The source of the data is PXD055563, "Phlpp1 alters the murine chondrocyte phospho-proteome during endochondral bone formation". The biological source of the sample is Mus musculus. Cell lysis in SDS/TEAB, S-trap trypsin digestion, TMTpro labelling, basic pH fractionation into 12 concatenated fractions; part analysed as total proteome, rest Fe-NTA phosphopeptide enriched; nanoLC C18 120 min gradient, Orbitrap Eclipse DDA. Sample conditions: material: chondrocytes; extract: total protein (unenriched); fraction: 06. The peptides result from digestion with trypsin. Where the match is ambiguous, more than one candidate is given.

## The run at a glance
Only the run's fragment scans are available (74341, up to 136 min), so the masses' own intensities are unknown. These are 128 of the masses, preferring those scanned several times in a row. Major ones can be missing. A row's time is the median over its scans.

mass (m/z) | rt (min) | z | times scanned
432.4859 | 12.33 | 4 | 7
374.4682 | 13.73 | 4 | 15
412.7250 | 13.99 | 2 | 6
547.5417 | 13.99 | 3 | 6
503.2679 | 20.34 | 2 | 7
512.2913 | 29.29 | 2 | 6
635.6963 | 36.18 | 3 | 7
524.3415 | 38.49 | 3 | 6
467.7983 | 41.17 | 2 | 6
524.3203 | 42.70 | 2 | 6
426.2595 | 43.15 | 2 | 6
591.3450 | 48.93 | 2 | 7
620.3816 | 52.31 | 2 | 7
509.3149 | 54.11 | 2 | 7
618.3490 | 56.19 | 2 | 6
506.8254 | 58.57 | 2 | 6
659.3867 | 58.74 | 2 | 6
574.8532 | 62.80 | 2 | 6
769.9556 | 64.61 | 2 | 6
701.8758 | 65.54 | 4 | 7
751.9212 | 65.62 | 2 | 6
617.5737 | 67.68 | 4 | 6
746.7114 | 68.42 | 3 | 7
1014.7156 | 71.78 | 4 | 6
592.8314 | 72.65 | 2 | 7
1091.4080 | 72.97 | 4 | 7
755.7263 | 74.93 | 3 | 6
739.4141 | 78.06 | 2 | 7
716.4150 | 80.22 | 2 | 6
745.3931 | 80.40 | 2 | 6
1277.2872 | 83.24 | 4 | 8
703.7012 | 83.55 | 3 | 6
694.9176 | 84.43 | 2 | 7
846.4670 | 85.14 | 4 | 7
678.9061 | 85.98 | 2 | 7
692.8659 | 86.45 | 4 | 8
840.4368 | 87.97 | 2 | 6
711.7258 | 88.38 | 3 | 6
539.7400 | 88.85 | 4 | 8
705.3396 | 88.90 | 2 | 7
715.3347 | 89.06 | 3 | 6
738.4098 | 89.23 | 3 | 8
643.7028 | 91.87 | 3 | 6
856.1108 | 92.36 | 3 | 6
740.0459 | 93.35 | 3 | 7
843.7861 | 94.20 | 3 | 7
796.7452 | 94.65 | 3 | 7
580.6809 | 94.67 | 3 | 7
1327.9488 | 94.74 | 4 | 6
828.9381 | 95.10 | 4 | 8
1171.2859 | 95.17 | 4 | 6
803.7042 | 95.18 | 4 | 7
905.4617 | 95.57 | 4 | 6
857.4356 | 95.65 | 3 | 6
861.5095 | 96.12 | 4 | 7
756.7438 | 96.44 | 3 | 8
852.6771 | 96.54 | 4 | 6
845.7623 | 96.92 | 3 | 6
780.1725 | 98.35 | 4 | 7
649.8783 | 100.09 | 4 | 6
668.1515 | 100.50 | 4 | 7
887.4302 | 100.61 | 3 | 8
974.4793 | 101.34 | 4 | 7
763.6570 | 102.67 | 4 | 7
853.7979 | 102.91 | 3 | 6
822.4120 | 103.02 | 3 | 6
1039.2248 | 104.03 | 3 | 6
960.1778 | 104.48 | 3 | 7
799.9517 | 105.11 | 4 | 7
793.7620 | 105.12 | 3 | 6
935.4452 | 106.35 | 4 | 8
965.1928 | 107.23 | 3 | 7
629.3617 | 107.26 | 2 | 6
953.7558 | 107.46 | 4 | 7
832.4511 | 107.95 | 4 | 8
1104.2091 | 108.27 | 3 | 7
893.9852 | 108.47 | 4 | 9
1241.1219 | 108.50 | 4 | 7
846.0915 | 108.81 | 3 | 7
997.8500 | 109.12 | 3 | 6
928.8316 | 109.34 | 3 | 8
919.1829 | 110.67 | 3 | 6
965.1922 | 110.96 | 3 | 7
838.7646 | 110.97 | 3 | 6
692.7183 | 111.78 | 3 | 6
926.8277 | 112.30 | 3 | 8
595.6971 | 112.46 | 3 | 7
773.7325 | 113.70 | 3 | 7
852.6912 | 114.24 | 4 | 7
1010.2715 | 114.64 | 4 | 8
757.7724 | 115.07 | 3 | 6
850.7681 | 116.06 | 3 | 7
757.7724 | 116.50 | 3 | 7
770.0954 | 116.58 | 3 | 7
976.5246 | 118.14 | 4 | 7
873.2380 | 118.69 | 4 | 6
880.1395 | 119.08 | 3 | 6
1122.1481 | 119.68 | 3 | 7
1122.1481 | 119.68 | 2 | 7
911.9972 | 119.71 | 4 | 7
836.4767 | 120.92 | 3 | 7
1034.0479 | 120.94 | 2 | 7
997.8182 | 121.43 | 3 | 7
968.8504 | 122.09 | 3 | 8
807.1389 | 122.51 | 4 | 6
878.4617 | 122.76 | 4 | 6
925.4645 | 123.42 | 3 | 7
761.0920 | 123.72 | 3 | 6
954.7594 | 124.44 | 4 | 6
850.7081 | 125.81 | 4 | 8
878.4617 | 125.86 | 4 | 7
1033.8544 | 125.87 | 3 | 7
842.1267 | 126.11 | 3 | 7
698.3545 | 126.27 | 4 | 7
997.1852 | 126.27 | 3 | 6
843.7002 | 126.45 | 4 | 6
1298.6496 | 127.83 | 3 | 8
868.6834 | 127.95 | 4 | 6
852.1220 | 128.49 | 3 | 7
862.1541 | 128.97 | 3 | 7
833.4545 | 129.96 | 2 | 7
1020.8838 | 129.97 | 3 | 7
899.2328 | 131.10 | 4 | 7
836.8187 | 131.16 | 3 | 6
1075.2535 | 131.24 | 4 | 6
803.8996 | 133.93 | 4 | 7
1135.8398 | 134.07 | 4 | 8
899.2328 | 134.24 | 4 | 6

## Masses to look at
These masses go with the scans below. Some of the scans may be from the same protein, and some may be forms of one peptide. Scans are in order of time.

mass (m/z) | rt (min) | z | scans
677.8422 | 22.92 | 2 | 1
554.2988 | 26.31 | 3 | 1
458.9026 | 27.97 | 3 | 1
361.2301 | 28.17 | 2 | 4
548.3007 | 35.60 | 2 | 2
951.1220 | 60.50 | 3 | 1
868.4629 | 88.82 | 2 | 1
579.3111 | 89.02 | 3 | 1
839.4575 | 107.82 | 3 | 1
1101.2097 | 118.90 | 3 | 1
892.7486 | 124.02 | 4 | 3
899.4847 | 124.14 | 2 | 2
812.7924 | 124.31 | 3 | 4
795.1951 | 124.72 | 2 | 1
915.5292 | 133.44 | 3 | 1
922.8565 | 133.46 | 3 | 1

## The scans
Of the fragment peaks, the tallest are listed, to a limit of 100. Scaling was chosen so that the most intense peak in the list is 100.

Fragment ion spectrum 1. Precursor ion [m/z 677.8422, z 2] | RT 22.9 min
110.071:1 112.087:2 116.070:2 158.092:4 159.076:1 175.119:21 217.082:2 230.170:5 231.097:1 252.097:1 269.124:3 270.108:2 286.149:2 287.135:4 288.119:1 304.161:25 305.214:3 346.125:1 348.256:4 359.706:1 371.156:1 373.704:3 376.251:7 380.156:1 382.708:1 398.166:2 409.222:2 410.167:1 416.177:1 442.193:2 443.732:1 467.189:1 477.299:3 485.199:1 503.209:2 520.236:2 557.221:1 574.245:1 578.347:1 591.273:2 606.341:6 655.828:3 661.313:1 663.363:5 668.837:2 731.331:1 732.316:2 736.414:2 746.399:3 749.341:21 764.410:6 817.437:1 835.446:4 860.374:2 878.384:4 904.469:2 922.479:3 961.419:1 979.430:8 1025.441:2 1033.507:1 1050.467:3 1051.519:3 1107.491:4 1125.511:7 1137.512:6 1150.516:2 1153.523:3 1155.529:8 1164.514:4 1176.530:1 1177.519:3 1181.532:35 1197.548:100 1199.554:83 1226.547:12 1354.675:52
Sequences that fit:
1. (tmtpro)-ATEGTASEER, probability 99%
Identified fragments: y1 (175.119), y2 (304.161), y4 (520.236), y5 (591.273), y7 (749.341), y8 (878.384), y9 (979.430), b1 (376.251), b2 (477.299), b3 (606.341), b4 (663.363), b5 (764.410), b6 (835.446), b7 (922.479), b8 (1051.519), y1-NH3 (158.092), y2-H2O (286.149), y2-NH3 (287.135), y3-NH3 (416.177), y4-NH3 (503.209), y5-NH3 (574.245), y7-H2O (731.331), y7-NH3 (732.316), y8-H2O (860.374), y9-H2O (961.419), b5-H2O (746.399), b6-H2O (817.437), b7-H2O (904.469), b8-H2O (1033.507), a1 (348.256), a3 (578.347), a5 (736.414), prec-H2O(2+) (668.837), prec (1354.675), internal-TEG-H2O (270.108), internal-TEG (288.119), internal-SEE (346.125), immonium R-NH3 (112.087), cleaved tag (305.214)

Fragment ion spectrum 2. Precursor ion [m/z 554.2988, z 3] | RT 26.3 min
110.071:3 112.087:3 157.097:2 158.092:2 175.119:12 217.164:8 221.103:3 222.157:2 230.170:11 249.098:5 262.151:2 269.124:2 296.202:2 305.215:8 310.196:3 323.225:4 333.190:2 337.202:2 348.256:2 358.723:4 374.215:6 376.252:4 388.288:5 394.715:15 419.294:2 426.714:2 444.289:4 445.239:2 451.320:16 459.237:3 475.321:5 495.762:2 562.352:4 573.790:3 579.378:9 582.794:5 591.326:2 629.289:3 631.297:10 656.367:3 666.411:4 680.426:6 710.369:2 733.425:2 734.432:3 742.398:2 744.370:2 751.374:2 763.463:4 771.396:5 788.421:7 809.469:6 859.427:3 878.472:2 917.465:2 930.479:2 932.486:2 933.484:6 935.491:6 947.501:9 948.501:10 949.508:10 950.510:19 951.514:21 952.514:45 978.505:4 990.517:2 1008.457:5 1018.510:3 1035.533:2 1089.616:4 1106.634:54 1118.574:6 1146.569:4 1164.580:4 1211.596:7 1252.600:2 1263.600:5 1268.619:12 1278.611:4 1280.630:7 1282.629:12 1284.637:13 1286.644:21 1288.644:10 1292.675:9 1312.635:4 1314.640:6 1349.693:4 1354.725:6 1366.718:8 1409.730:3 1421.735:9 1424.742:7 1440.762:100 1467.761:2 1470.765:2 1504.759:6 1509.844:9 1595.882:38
Sequences that fit:
1. (tmtpro)-RM(ox)EDETQK(tmtpro), probability 90%
Identified fragments: y1 (451.320), y2 (579.378), y3 (680.426), y4 (809.469), b4(2+) (426.714), y2-NH3 (562.352), y6-H2O (1035.533), b2-NH3 (591.326), b4-CH4SO (788.421), b5-CH4SO (917.465), b6-CH4SO (1018.510), b7-CH4SO (1146.569), immonium R-NH3 (112.087), cleaved tag (305.215)

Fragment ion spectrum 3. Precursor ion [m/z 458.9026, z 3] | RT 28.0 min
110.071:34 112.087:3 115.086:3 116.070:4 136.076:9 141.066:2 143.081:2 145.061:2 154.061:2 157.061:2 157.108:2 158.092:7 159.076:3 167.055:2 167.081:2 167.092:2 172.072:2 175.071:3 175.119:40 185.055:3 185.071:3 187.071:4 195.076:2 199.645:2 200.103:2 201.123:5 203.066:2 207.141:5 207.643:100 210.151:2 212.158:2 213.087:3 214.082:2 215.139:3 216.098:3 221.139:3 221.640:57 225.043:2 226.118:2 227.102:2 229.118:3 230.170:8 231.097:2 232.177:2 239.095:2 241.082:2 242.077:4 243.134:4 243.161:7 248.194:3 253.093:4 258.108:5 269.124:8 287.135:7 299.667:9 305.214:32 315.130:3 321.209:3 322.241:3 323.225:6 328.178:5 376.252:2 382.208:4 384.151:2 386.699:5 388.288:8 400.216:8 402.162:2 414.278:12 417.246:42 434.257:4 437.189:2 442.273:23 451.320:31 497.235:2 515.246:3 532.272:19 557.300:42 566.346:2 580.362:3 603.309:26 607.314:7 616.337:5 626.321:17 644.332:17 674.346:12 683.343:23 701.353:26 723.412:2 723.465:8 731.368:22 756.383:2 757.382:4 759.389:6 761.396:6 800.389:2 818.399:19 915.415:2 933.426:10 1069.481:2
Sequences that fit:
1. (tmtpro)-HDSGAADLER, probability 99%
Identified fragments: y1 (175.119), y3 (417.246), y4 (532.272), y5 (603.309), y6 (674.346), y7 (731.368), y8 (818.399), y9 (933.426), b1 (442.273), b1(2+) (221.640), b2 (557.300), b3 (644.332), b4 (701.353), b5(2+) (386.699), y1-H2O (157.108), y1-NH3 (158.092), y2-NH3 (287.135), y3-NH3 (400.216), y4-NH3 (515.246), y8-H2O (800.389), y9-H2O (915.415), b3-H2O (626.321), b4-H2O (683.343), a1 (414.278), a3 (616.337), internal-AA-CO (115.086), internal-AA (143.081), internal-SG (145.061), internal-AD-CO (159.076), internal-DS-CO (175.071), internal-DS-H2O (185.055), internal-AD (187.071), internal-GAA (200.103), internal-DL-CO (201.123), internal-DS (203.066), internal-LE-CO (215.139), internal-SGA (216.098), internal-DL (229.118), internal-LE (243.134), internal-AAD (258.108), internal-GAAD (315.130), immonium H (110.071), immonium R-NH3 (112.087), cleaved tag (305.214)

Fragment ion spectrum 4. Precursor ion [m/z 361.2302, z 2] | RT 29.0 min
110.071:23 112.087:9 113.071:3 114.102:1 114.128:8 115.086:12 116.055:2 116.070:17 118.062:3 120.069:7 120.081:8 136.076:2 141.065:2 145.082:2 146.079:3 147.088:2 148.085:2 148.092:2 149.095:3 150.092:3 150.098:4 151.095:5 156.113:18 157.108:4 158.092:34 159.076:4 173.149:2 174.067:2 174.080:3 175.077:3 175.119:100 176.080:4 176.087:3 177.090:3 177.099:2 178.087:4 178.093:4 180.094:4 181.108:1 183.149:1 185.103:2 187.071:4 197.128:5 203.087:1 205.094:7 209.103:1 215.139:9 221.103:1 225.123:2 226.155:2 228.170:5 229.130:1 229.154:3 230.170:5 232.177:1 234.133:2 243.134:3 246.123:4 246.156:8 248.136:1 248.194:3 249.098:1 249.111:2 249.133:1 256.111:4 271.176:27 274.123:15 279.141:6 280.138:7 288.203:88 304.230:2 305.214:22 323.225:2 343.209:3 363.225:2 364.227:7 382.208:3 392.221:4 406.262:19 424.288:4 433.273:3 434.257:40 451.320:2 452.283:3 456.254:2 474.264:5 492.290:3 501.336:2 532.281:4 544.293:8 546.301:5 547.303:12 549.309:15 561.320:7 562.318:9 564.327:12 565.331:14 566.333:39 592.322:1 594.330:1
Sequences that fit: no peptide assigned

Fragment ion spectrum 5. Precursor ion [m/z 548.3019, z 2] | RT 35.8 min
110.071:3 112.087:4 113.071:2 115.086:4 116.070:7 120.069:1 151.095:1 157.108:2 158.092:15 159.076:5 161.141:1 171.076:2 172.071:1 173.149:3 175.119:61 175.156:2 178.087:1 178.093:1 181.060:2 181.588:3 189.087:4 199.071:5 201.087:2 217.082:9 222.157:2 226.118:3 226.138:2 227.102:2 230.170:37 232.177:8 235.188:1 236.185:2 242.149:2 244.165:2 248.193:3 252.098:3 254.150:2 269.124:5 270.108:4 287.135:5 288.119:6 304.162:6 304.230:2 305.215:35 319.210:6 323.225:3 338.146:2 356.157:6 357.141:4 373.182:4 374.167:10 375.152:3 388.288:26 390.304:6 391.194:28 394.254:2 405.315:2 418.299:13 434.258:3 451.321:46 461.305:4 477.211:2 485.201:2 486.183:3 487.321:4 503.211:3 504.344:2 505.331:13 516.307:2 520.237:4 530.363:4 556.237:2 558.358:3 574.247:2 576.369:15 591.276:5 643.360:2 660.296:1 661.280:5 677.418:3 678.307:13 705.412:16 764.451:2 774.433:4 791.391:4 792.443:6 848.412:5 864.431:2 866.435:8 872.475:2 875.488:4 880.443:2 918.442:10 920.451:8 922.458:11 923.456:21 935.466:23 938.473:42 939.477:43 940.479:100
Sequences that fit:
1. (tmtpro)-LSAESER, probability 99%
Identified fragments: y1 (175.119), y2 (304.162), y3 (391.194), y4 (520.237), y5 (591.276), y6 (678.307), b1 (418.299), b2 (505.331), b3 (576.369), b4 (705.412), b5 (792.443), y1-H2O (157.108), y1-NH3 (158.092), y2-NH3 (287.135), y3-H2O (373.182), y3-NH3 (374.167), y4-NH3 (503.211), y5-NH3 (574.247), y6-H2O (660.296), y6-NH3 (661.280), b2-H2O (487.321), b3-H2O (558.358), b5-H2O (774.433), a1 (390.304), a4 (677.418), a5 (764.451), internal-SAE-H2O (270.108), internal-SAE (288.119), internal-SAES (375.152), immonium R-NH3 (112.087), cleaved tag (305.215)

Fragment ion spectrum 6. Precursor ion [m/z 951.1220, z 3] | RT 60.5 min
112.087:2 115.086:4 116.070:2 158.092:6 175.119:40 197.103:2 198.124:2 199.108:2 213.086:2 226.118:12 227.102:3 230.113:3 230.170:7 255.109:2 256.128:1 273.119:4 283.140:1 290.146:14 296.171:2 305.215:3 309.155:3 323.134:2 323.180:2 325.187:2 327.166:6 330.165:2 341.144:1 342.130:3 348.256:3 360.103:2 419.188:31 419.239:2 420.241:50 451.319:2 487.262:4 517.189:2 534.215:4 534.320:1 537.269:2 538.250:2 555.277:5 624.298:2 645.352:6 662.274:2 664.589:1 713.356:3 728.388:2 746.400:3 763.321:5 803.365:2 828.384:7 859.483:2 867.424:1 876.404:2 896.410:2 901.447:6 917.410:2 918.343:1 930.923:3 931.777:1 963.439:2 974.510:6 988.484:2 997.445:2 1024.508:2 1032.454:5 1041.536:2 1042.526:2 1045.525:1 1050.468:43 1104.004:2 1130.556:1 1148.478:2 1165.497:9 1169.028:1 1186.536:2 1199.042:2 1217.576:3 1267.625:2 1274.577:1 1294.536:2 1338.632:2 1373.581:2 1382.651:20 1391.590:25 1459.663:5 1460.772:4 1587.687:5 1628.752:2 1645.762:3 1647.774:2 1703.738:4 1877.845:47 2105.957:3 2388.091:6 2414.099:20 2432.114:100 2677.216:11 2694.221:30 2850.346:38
Sequences that fit:
1. (tmtpro)-DPQTLDSSVGRPEDSSLTQDEDR, probability 99%
Identified fragments: y1 (175.119), y2 (290.146), y3 (419.188), y4 (534.215), y5 (662.274), y6 (763.321), y7 (876.404), y8 (963.439), y9 (1050.468), y10 (1165.497), y11 (1294.536), y12 (1391.590), y17 (1877.845), y19 (2105.957), y20(2+) (1104.004), y22 (2432.114), b1 (420.241), b3 (645.352), b4 (746.400), b5 (859.483), b6 (974.510), b11 (1460.772), b14(2+) (901.447), b16(2+) (988.484), b22 (2677.216), y1-NH3 (158.092), y2-NH3 (273.119), y4-NH3 (517.189), y9-H2O (1032.454), y10-NH3 (1148.478), y12-H2O (1373.581), y14-NH3 (1587.687), y22-H2O (2414.099), b4-H2O (728.388), b8-H2O (1130.556), internal-PQ-CO (198.124), internal-PE-CO (199.108), internal-PQ (226.118), internal-PE (227.102), internal-QT (230.113), internal-PQT-H2O (309.155), internal-PQT (327.166), internal-TLD (330.165), internal-PED (342.130), internal-DED (360.103), internal-PQTLD (555.277), immonium R-NH3 (112.087), cleaved tag (305.215)

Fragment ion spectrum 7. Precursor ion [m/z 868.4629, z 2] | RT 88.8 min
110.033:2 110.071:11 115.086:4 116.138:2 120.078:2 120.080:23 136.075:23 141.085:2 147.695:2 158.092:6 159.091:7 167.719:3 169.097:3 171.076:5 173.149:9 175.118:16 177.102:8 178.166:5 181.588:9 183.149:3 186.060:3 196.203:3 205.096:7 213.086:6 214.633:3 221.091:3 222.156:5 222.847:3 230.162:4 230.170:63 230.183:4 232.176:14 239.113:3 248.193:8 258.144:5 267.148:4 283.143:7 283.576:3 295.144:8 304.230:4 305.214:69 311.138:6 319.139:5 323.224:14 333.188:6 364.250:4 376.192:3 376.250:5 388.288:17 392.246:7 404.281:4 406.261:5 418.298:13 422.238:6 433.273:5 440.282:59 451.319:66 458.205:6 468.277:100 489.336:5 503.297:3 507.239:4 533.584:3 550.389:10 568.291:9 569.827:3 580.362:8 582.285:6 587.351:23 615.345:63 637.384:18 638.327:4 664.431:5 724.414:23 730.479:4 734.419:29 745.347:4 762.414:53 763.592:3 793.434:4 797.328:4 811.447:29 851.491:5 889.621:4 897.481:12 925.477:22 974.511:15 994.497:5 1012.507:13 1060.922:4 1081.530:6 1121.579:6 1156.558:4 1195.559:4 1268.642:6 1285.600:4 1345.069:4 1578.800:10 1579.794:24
Sequences that fit:
1. (tmtpro)-YFFYSSGEK(tmtpro), probability 99%
Identified fragments: y1 (451.319), y2 (580.362), y3 (637.384), y4 (724.414), y5 (811.447), y6 (974.511), y7 (1121.579), y8 (1268.642), b1 (468.277), b2 (615.345), b3 (762.414), b4 (925.477), b5 (1012.507), b7 (1156.558), b8 (1285.600), y5-H2O (793.434), b5-H2O (994.497), b6-H2O (1081.530), a1 (440.282), a2 (587.351), a3 (734.419), a4 (897.481), internal-FF-CO (267.148), internal-FY-CO (283.143), internal-FF (295.144), internal-FY (311.138), internal-FFY (458.205), immonium F (120.080), immonium Y (136.075), cleaved tag (305.214)

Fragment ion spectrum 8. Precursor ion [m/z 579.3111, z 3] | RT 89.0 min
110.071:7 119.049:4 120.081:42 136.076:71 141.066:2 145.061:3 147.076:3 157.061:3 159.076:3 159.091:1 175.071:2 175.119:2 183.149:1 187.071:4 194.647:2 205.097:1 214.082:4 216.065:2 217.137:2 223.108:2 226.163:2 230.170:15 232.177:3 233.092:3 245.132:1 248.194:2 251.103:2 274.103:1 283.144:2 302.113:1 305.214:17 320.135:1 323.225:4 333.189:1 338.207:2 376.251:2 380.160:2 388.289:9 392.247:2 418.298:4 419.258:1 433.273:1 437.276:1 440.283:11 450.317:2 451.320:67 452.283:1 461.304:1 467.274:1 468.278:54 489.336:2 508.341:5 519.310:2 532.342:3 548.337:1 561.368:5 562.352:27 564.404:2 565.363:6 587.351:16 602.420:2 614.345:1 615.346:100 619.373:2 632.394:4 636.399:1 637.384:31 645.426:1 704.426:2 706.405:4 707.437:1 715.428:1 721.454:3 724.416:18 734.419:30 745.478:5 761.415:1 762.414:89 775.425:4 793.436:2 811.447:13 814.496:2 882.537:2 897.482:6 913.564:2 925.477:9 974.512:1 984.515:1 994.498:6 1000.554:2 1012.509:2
Same neutral mass as scan 7, at another charge and at about the same time. The peaks in common include that scan's b3, b4, b5, y1, y3, y4, y5 and y6.
Sequences that fit:
1. (tmtpro)-YFFYSSGEK(tmtpro), probability 99%
Identified fragments: y1 (451.320), y1(2+) (226.163), y3 (637.384), y4 (724.416), y5 (811.447), y6 (974.512), b1 (468.278), b2 (615.346), b3 (762.414), b4 (925.477), b5 (1012.509), y2-H2O (562.352), y3-H2O (619.373), y4-H2O (706.405), y5-H2O (793.436), b5-H2O (994.498), a1 (440.283), a2 (587.351), a3 (734.419), a4 (897.482), a5 (984.515), internal-SG (145.061), internal-SS-CO (147.076), internal-SS-H2O (157.061), internal-GE-CO (159.076), internal-SS (175.071), internal-GE (187.071), internal-YS-CO (223.108), internal-YS-H2O (233.092), internal-YS (251.103), internal-SGE (274.103), immonium F (120.081), immonium Y (136.076), cleaved tag (305.214)

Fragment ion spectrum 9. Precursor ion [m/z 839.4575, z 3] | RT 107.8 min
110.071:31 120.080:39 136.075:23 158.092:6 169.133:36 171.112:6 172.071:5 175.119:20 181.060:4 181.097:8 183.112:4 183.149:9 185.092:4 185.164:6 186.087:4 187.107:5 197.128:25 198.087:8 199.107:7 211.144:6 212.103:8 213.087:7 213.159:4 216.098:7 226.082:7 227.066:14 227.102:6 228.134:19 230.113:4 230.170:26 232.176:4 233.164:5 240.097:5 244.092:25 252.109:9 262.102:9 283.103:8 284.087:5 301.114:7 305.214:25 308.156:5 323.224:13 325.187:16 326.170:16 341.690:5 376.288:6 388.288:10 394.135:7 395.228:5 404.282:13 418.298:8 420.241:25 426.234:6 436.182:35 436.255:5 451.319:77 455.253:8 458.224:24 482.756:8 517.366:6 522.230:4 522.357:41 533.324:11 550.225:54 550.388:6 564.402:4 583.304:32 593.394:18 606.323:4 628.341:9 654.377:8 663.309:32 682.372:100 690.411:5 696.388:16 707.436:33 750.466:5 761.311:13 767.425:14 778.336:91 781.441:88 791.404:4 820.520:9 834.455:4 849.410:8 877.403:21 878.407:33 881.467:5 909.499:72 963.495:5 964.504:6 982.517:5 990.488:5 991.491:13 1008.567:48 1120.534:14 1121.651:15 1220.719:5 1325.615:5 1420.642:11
Sequences that fit:
1. (tmtpro)-DYVVQVIVSQPVQTPTPVEN, probability 99%
Identified fragments: y2 (262.102), y4 (458.224), b1 (420.241), b2 (583.304), b3 (682.372), b4 (781.441), b5 (909.499), b6 (1008.567), b7 (1121.651), b8 (1220.719), y2-H2O (244.092), a3 (654.377), internal-QPV (325.187), internal-PVE (326.170), internal-PTPV (395.228), internal-PVQT (426.234), immonium Y (136.075), cleaved tag (305.214)
Likely also present: (tmtpro)-DLYANTVLSGGTTMYPGIADR (3+, m/z 840.43): y1 (175.119), b2 (533.324), y6 (628.341), b3 (696.388), b4 (767.425), y7 (791.404), b5 (881.467), b6 (982.517), y13 (1325.615)

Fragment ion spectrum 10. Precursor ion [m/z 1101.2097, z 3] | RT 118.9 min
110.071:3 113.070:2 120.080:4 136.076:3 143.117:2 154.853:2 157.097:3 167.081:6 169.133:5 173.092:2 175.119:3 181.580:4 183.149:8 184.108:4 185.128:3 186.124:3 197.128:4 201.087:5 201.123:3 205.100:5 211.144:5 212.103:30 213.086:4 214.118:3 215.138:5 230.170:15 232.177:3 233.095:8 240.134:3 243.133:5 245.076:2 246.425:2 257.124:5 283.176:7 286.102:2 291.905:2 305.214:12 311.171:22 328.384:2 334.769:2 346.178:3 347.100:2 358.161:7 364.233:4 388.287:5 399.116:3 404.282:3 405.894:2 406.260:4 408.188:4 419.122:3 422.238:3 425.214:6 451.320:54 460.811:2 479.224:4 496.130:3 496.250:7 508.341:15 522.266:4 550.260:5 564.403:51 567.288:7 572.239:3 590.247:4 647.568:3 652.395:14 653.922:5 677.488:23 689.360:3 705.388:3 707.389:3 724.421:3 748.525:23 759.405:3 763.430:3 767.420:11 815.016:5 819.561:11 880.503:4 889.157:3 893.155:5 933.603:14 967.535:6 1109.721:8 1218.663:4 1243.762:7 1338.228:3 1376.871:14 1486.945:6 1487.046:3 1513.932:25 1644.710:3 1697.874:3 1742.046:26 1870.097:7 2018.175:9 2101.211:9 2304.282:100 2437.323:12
Sequences that fit:
1. TMLEDLGMDDEGDDDPVPLPNVNAAILK(tmtpro), probability 90%
Identified fragments: y1 (451.320), y2 (564.403), y3 (677.488), y4 (748.525), y5 (819.561), y6 (933.603), y9 (1243.762), b2 (233.095), b3 (346.178), b5 (590.247), b5-H2O (572.239), a2 (205.100), internal-NAA (257.124), internal-PNV (311.171), internal-LED (358.161), internal-GMDD (419.122), internal-PLPN (422.238), internal-PNVN (425.214), internal-PNVNA (496.250), internal-PNVNAA (567.288), cleaved tag (305.214)

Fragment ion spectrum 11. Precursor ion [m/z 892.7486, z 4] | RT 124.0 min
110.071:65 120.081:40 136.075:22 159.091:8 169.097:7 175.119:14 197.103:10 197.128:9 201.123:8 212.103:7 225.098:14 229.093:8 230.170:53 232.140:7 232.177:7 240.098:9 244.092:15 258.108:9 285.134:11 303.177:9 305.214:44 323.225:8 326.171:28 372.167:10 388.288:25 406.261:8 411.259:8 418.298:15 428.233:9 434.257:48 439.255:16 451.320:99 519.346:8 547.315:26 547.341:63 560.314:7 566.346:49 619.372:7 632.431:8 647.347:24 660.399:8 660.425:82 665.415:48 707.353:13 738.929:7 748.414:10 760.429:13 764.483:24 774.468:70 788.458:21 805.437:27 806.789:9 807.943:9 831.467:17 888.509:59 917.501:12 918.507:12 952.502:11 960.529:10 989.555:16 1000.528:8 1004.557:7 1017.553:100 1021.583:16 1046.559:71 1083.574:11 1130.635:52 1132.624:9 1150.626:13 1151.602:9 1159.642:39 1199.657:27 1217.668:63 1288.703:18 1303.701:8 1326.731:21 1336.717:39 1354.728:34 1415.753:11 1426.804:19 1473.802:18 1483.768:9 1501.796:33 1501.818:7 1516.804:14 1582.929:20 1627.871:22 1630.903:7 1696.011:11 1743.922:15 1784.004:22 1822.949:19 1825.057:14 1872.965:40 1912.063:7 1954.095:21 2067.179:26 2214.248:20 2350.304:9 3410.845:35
Sequences that fit:
1. (tmtpro)-ELINNELSHFLEEIK(tmtpro)EQEVVDK(tmtpro), probability 99%
Identified fragments: y1 (451.320), y2 (566.346), y3 (665.415), y4 (764.483), y6 (1021.583), y7 (1150.626), y8 (1582.929), y9 (1696.011), y10 (1825.057), y11 (1954.095), y12 (2067.179), y13 (2214.248), b1 (434.257), b2 (547.341), b3 (660.425), b4 (774.468), b5 (888.509), b6 (1017.553), b7 (1130.635), b8 (1217.668), b9 (1354.728), b10 (1501.796), b11(2+) (807.943), b12 (1743.922), b13 (1872.965), b15(3+) (806.789), b20(2+) (1501.818), y6-NH3 (1004.557), y7-H2O (1132.624), b6-NH3 (1000.528), b8-H2O (1199.657), b9-H2O (1336.717), a1 (406.261), a2 (519.346), a3 (632.431), a6 (989.555), a9 (1326.731), a10 (1473.802), internal-SH-CO (197.103), internal-LS (201.123), internal-SH (225.098), internal-NN (229.093), internal-EQ-H2O (240.098), internal-NE (244.092), internal-EQ (258.108), internal-HF (285.134), internal-SHF (372.167), immonium H (110.071), immonium F (120.081), cleaved tag (305.214)

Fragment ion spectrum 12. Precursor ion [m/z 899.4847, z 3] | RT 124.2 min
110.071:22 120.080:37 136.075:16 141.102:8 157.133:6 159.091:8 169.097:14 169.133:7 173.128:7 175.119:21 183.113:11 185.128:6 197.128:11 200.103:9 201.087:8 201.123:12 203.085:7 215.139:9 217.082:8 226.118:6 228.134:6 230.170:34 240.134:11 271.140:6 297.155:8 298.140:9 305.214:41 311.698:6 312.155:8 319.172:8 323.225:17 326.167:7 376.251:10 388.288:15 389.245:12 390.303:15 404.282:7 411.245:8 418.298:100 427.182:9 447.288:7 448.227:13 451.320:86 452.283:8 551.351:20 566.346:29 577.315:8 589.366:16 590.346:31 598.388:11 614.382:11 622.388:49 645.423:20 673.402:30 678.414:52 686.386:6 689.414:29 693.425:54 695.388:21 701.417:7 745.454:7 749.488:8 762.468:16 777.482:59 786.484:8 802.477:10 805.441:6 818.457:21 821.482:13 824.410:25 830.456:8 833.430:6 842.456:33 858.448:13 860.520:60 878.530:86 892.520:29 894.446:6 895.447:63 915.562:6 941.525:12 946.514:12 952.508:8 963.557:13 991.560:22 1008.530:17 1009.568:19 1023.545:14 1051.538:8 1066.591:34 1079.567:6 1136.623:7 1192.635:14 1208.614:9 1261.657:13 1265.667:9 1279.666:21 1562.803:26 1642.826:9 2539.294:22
Sequences that fit: not identified

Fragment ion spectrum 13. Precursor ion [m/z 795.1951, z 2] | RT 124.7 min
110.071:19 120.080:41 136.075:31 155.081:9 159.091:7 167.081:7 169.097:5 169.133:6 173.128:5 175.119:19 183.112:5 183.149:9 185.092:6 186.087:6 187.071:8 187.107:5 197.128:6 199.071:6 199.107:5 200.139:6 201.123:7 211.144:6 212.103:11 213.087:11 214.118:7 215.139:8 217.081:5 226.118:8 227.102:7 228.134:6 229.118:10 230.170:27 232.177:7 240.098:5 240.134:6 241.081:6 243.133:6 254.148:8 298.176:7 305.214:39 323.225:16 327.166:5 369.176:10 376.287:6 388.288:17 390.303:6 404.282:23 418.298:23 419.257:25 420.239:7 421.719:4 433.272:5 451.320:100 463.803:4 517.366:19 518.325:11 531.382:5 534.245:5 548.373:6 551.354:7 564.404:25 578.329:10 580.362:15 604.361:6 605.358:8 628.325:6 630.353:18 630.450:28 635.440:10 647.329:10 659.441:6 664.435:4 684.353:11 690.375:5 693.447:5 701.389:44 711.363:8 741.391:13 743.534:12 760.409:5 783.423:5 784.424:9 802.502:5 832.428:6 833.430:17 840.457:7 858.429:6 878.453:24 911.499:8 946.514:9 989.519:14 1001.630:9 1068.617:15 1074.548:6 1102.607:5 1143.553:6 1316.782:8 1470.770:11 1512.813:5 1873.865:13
Sequences that fit: unknown

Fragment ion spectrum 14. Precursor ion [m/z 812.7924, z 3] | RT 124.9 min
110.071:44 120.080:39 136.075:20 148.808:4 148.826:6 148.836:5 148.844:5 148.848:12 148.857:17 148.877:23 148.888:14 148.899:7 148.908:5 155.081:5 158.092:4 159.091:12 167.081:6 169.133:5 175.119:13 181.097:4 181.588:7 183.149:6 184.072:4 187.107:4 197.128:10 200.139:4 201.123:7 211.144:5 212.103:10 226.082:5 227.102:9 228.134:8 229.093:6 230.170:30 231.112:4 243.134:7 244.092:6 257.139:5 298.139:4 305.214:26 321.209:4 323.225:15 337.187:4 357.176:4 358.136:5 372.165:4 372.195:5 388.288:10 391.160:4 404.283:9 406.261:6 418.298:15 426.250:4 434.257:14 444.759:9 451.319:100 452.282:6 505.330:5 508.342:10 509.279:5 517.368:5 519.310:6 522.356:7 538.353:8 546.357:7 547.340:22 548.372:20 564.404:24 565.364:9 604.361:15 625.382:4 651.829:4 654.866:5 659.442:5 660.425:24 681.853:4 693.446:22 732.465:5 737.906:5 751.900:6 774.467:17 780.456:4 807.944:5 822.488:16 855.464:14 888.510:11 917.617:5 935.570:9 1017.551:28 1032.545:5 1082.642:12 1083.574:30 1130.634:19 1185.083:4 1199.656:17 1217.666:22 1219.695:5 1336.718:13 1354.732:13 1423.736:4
Relative to scan 11, the neutral mass is about 1131.61 Da lighter. The peaks in common include scan 11's b4, b5, b6, b7, b8, b9, b11(2+) and y1. Shifted by that mass: scan 11's y9 to 564.404 (y2 here), y10 to 693.446 (y3 here), y11 to 822.488 (y4 here), y12 to 935.570 (y5 here), y13 to 1082.642 (y6 here).
Sequences that fit:
1. (tmtpro)-ELINNELSHFLEEIK(tmtpro), probability 99%
Identified fragments: y1 (451.319), y2 (564.404), y3 (693.446), y4 (822.488), y5 (935.570), y6 (1082.642), y7 (1219.695), b1 (434.257), b2 (547.340), b3 (660.425), b4 (774.467), b5 (888.510), b6 (1017.551), b7 (1130.634), b8 (1217.666), b9 (1354.732), b11(2+) (807.944), b8-H2O (1199.656), b9-H2O (1336.718), a1 (406.261), internal-IN-CO (200.139), internal-LS (201.123), internal-NE-H2O (226.082), internal-IN (228.134), internal-NN (229.093), internal-EL (243.134), internal-NE (244.092), internal-NEL (357.176), internal-NNE (358.136), internal-SHF (372.165), immonium H (110.071), immonium F (120.080), cleaved tag (305.214)

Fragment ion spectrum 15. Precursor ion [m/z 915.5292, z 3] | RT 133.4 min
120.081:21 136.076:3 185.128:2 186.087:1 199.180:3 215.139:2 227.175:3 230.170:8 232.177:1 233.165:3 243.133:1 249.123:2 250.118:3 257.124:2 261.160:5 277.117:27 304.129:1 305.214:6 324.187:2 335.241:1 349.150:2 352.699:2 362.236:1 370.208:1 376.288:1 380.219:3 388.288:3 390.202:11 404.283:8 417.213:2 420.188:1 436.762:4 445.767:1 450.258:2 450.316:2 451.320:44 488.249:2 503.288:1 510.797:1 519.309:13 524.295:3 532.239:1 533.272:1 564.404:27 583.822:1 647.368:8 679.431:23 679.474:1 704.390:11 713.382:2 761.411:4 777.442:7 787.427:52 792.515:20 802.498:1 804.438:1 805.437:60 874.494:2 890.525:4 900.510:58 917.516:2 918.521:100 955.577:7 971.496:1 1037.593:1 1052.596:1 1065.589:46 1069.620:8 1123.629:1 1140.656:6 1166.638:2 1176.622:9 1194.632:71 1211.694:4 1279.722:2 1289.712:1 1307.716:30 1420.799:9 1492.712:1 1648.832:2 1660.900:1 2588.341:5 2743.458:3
Sequences that fit:
1. (tmtpro)-VDQGTLFELILAANYLDIK(tmtpro), probability 99%
Identified fragments: y1 (451.320), y2 (564.404), y3 (679.431), y4 (792.515), y5 (955.577), y6 (1069.620), y7 (1140.656), y8 (1211.694), b1 (404.283), b2 (519.309), b3 (647.368), b4 (704.390), b5 (805.437), b6 (918.521), b7 (1065.589), b8 (1194.632), b9 (1307.716), b10 (1420.799), y6-NH3 (1052.596), y7-NH3 (1123.629), b5-H2O (787.427), b6-H2O (900.510), b8-H2O (1176.622), b9-H2O (1289.712), a1 (376.288), a5 (777.442), a6 (890.525), a7 (1037.593), a8 (1166.638), a9 (1279.722), internal-LA (185.128), internal-QG (186.087), internal-LI-CO (199.180), internal-TL (215.139), internal-LI (227.175), internal-LF-CO (233.165), internal-EL (243.133), internal-FE-CO (249.123), internal-AAN (257.124), internal-LF (261.160), internal-FE (277.117), internal-ANY (349.150), internal-LAAN (370.208), internal-LFE (390.202), internal-AANY (420.188), internal-LFEL (503.288), immonium F (120.081), immonium Y (136.076), cleaved tag (305.214)

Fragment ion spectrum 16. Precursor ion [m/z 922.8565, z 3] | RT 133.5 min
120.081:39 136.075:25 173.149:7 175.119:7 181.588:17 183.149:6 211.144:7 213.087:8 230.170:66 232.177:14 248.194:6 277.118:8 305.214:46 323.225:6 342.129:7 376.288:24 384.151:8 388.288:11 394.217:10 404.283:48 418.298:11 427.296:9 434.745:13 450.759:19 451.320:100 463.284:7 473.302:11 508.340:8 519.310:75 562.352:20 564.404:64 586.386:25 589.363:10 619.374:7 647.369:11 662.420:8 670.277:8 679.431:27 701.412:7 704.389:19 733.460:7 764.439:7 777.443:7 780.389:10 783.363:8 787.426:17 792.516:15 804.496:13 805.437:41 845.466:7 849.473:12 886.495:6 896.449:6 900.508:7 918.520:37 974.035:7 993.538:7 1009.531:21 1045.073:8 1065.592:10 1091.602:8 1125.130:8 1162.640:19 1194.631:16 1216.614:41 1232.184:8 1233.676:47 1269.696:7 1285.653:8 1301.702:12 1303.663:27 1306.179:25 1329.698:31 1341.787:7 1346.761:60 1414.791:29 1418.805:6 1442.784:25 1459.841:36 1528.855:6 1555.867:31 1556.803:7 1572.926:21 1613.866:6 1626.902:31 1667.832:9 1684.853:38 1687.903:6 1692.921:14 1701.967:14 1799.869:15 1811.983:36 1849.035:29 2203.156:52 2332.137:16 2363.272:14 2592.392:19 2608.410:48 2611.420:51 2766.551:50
Sequences that fit: unknown

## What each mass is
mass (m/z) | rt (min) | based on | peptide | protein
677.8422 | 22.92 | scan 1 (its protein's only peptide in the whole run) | (tmtpro)-ATEGTASEER | Rcsd1 (rests on one peptide)
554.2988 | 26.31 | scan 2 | (tmtpro)-RM(ox)EDETQK(tmtpro) | Pitpnb
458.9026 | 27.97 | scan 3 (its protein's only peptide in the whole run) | (tmtpro)-HDSGAADLER | Hypk (rests on one peptide)
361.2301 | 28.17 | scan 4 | no label | -
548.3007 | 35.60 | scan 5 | (tmtpro)-LSAESER | Gemin5
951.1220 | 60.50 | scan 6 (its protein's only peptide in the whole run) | (tmtpro)-DPQTLDSSVGRPEDSSLTQDEDR | Csf1 (rests on one peptide)
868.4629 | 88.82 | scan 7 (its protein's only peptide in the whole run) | (tmtpro)-YFFYSSGEK(tmtpro) | Gsk3a (or a close relative) (rests on one peptide)
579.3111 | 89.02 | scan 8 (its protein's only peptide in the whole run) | (tmtpro)-YFFYSSGEK(tmtpro) | Gsk3a (or a close relative) (rests on one peptide)
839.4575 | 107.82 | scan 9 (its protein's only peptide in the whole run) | (tmtpro)-DYVVQVIVSQPVQTPTPVEN | Ubtd2 (rests on one peptide)
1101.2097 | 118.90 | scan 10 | TMLEDLGMDDEGDDDPVPLPNVNAAILK(tmtpro) | Skp1
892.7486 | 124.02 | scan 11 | (tmtpro)-ELINNELSHFLEEIK(tmtpro)EQEVVDK(tmtpro) | S100b
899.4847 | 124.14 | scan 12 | no label | -
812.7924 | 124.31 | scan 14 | (tmtpro)-ELINNELSHFLEEIK(tmtpro) | S100b
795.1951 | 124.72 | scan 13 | no label | -
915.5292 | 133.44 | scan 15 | (tmtpro)-VDQGTLFELILAANYLDIK(tmtpro) | Skp1
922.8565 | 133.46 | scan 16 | no label | -

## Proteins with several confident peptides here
- Scans 10 and 15: 2 peptides of S-phase kinase-associated protein 1 (Skp1, Q9WTX5). These scans cover residues 29-56 and 95-113 of its 163 residues.
- Scans 11 and 14: 2 peptides of Protein S100-B (S100b, P50114). These scans cover residues 35-56 of its 92 residues.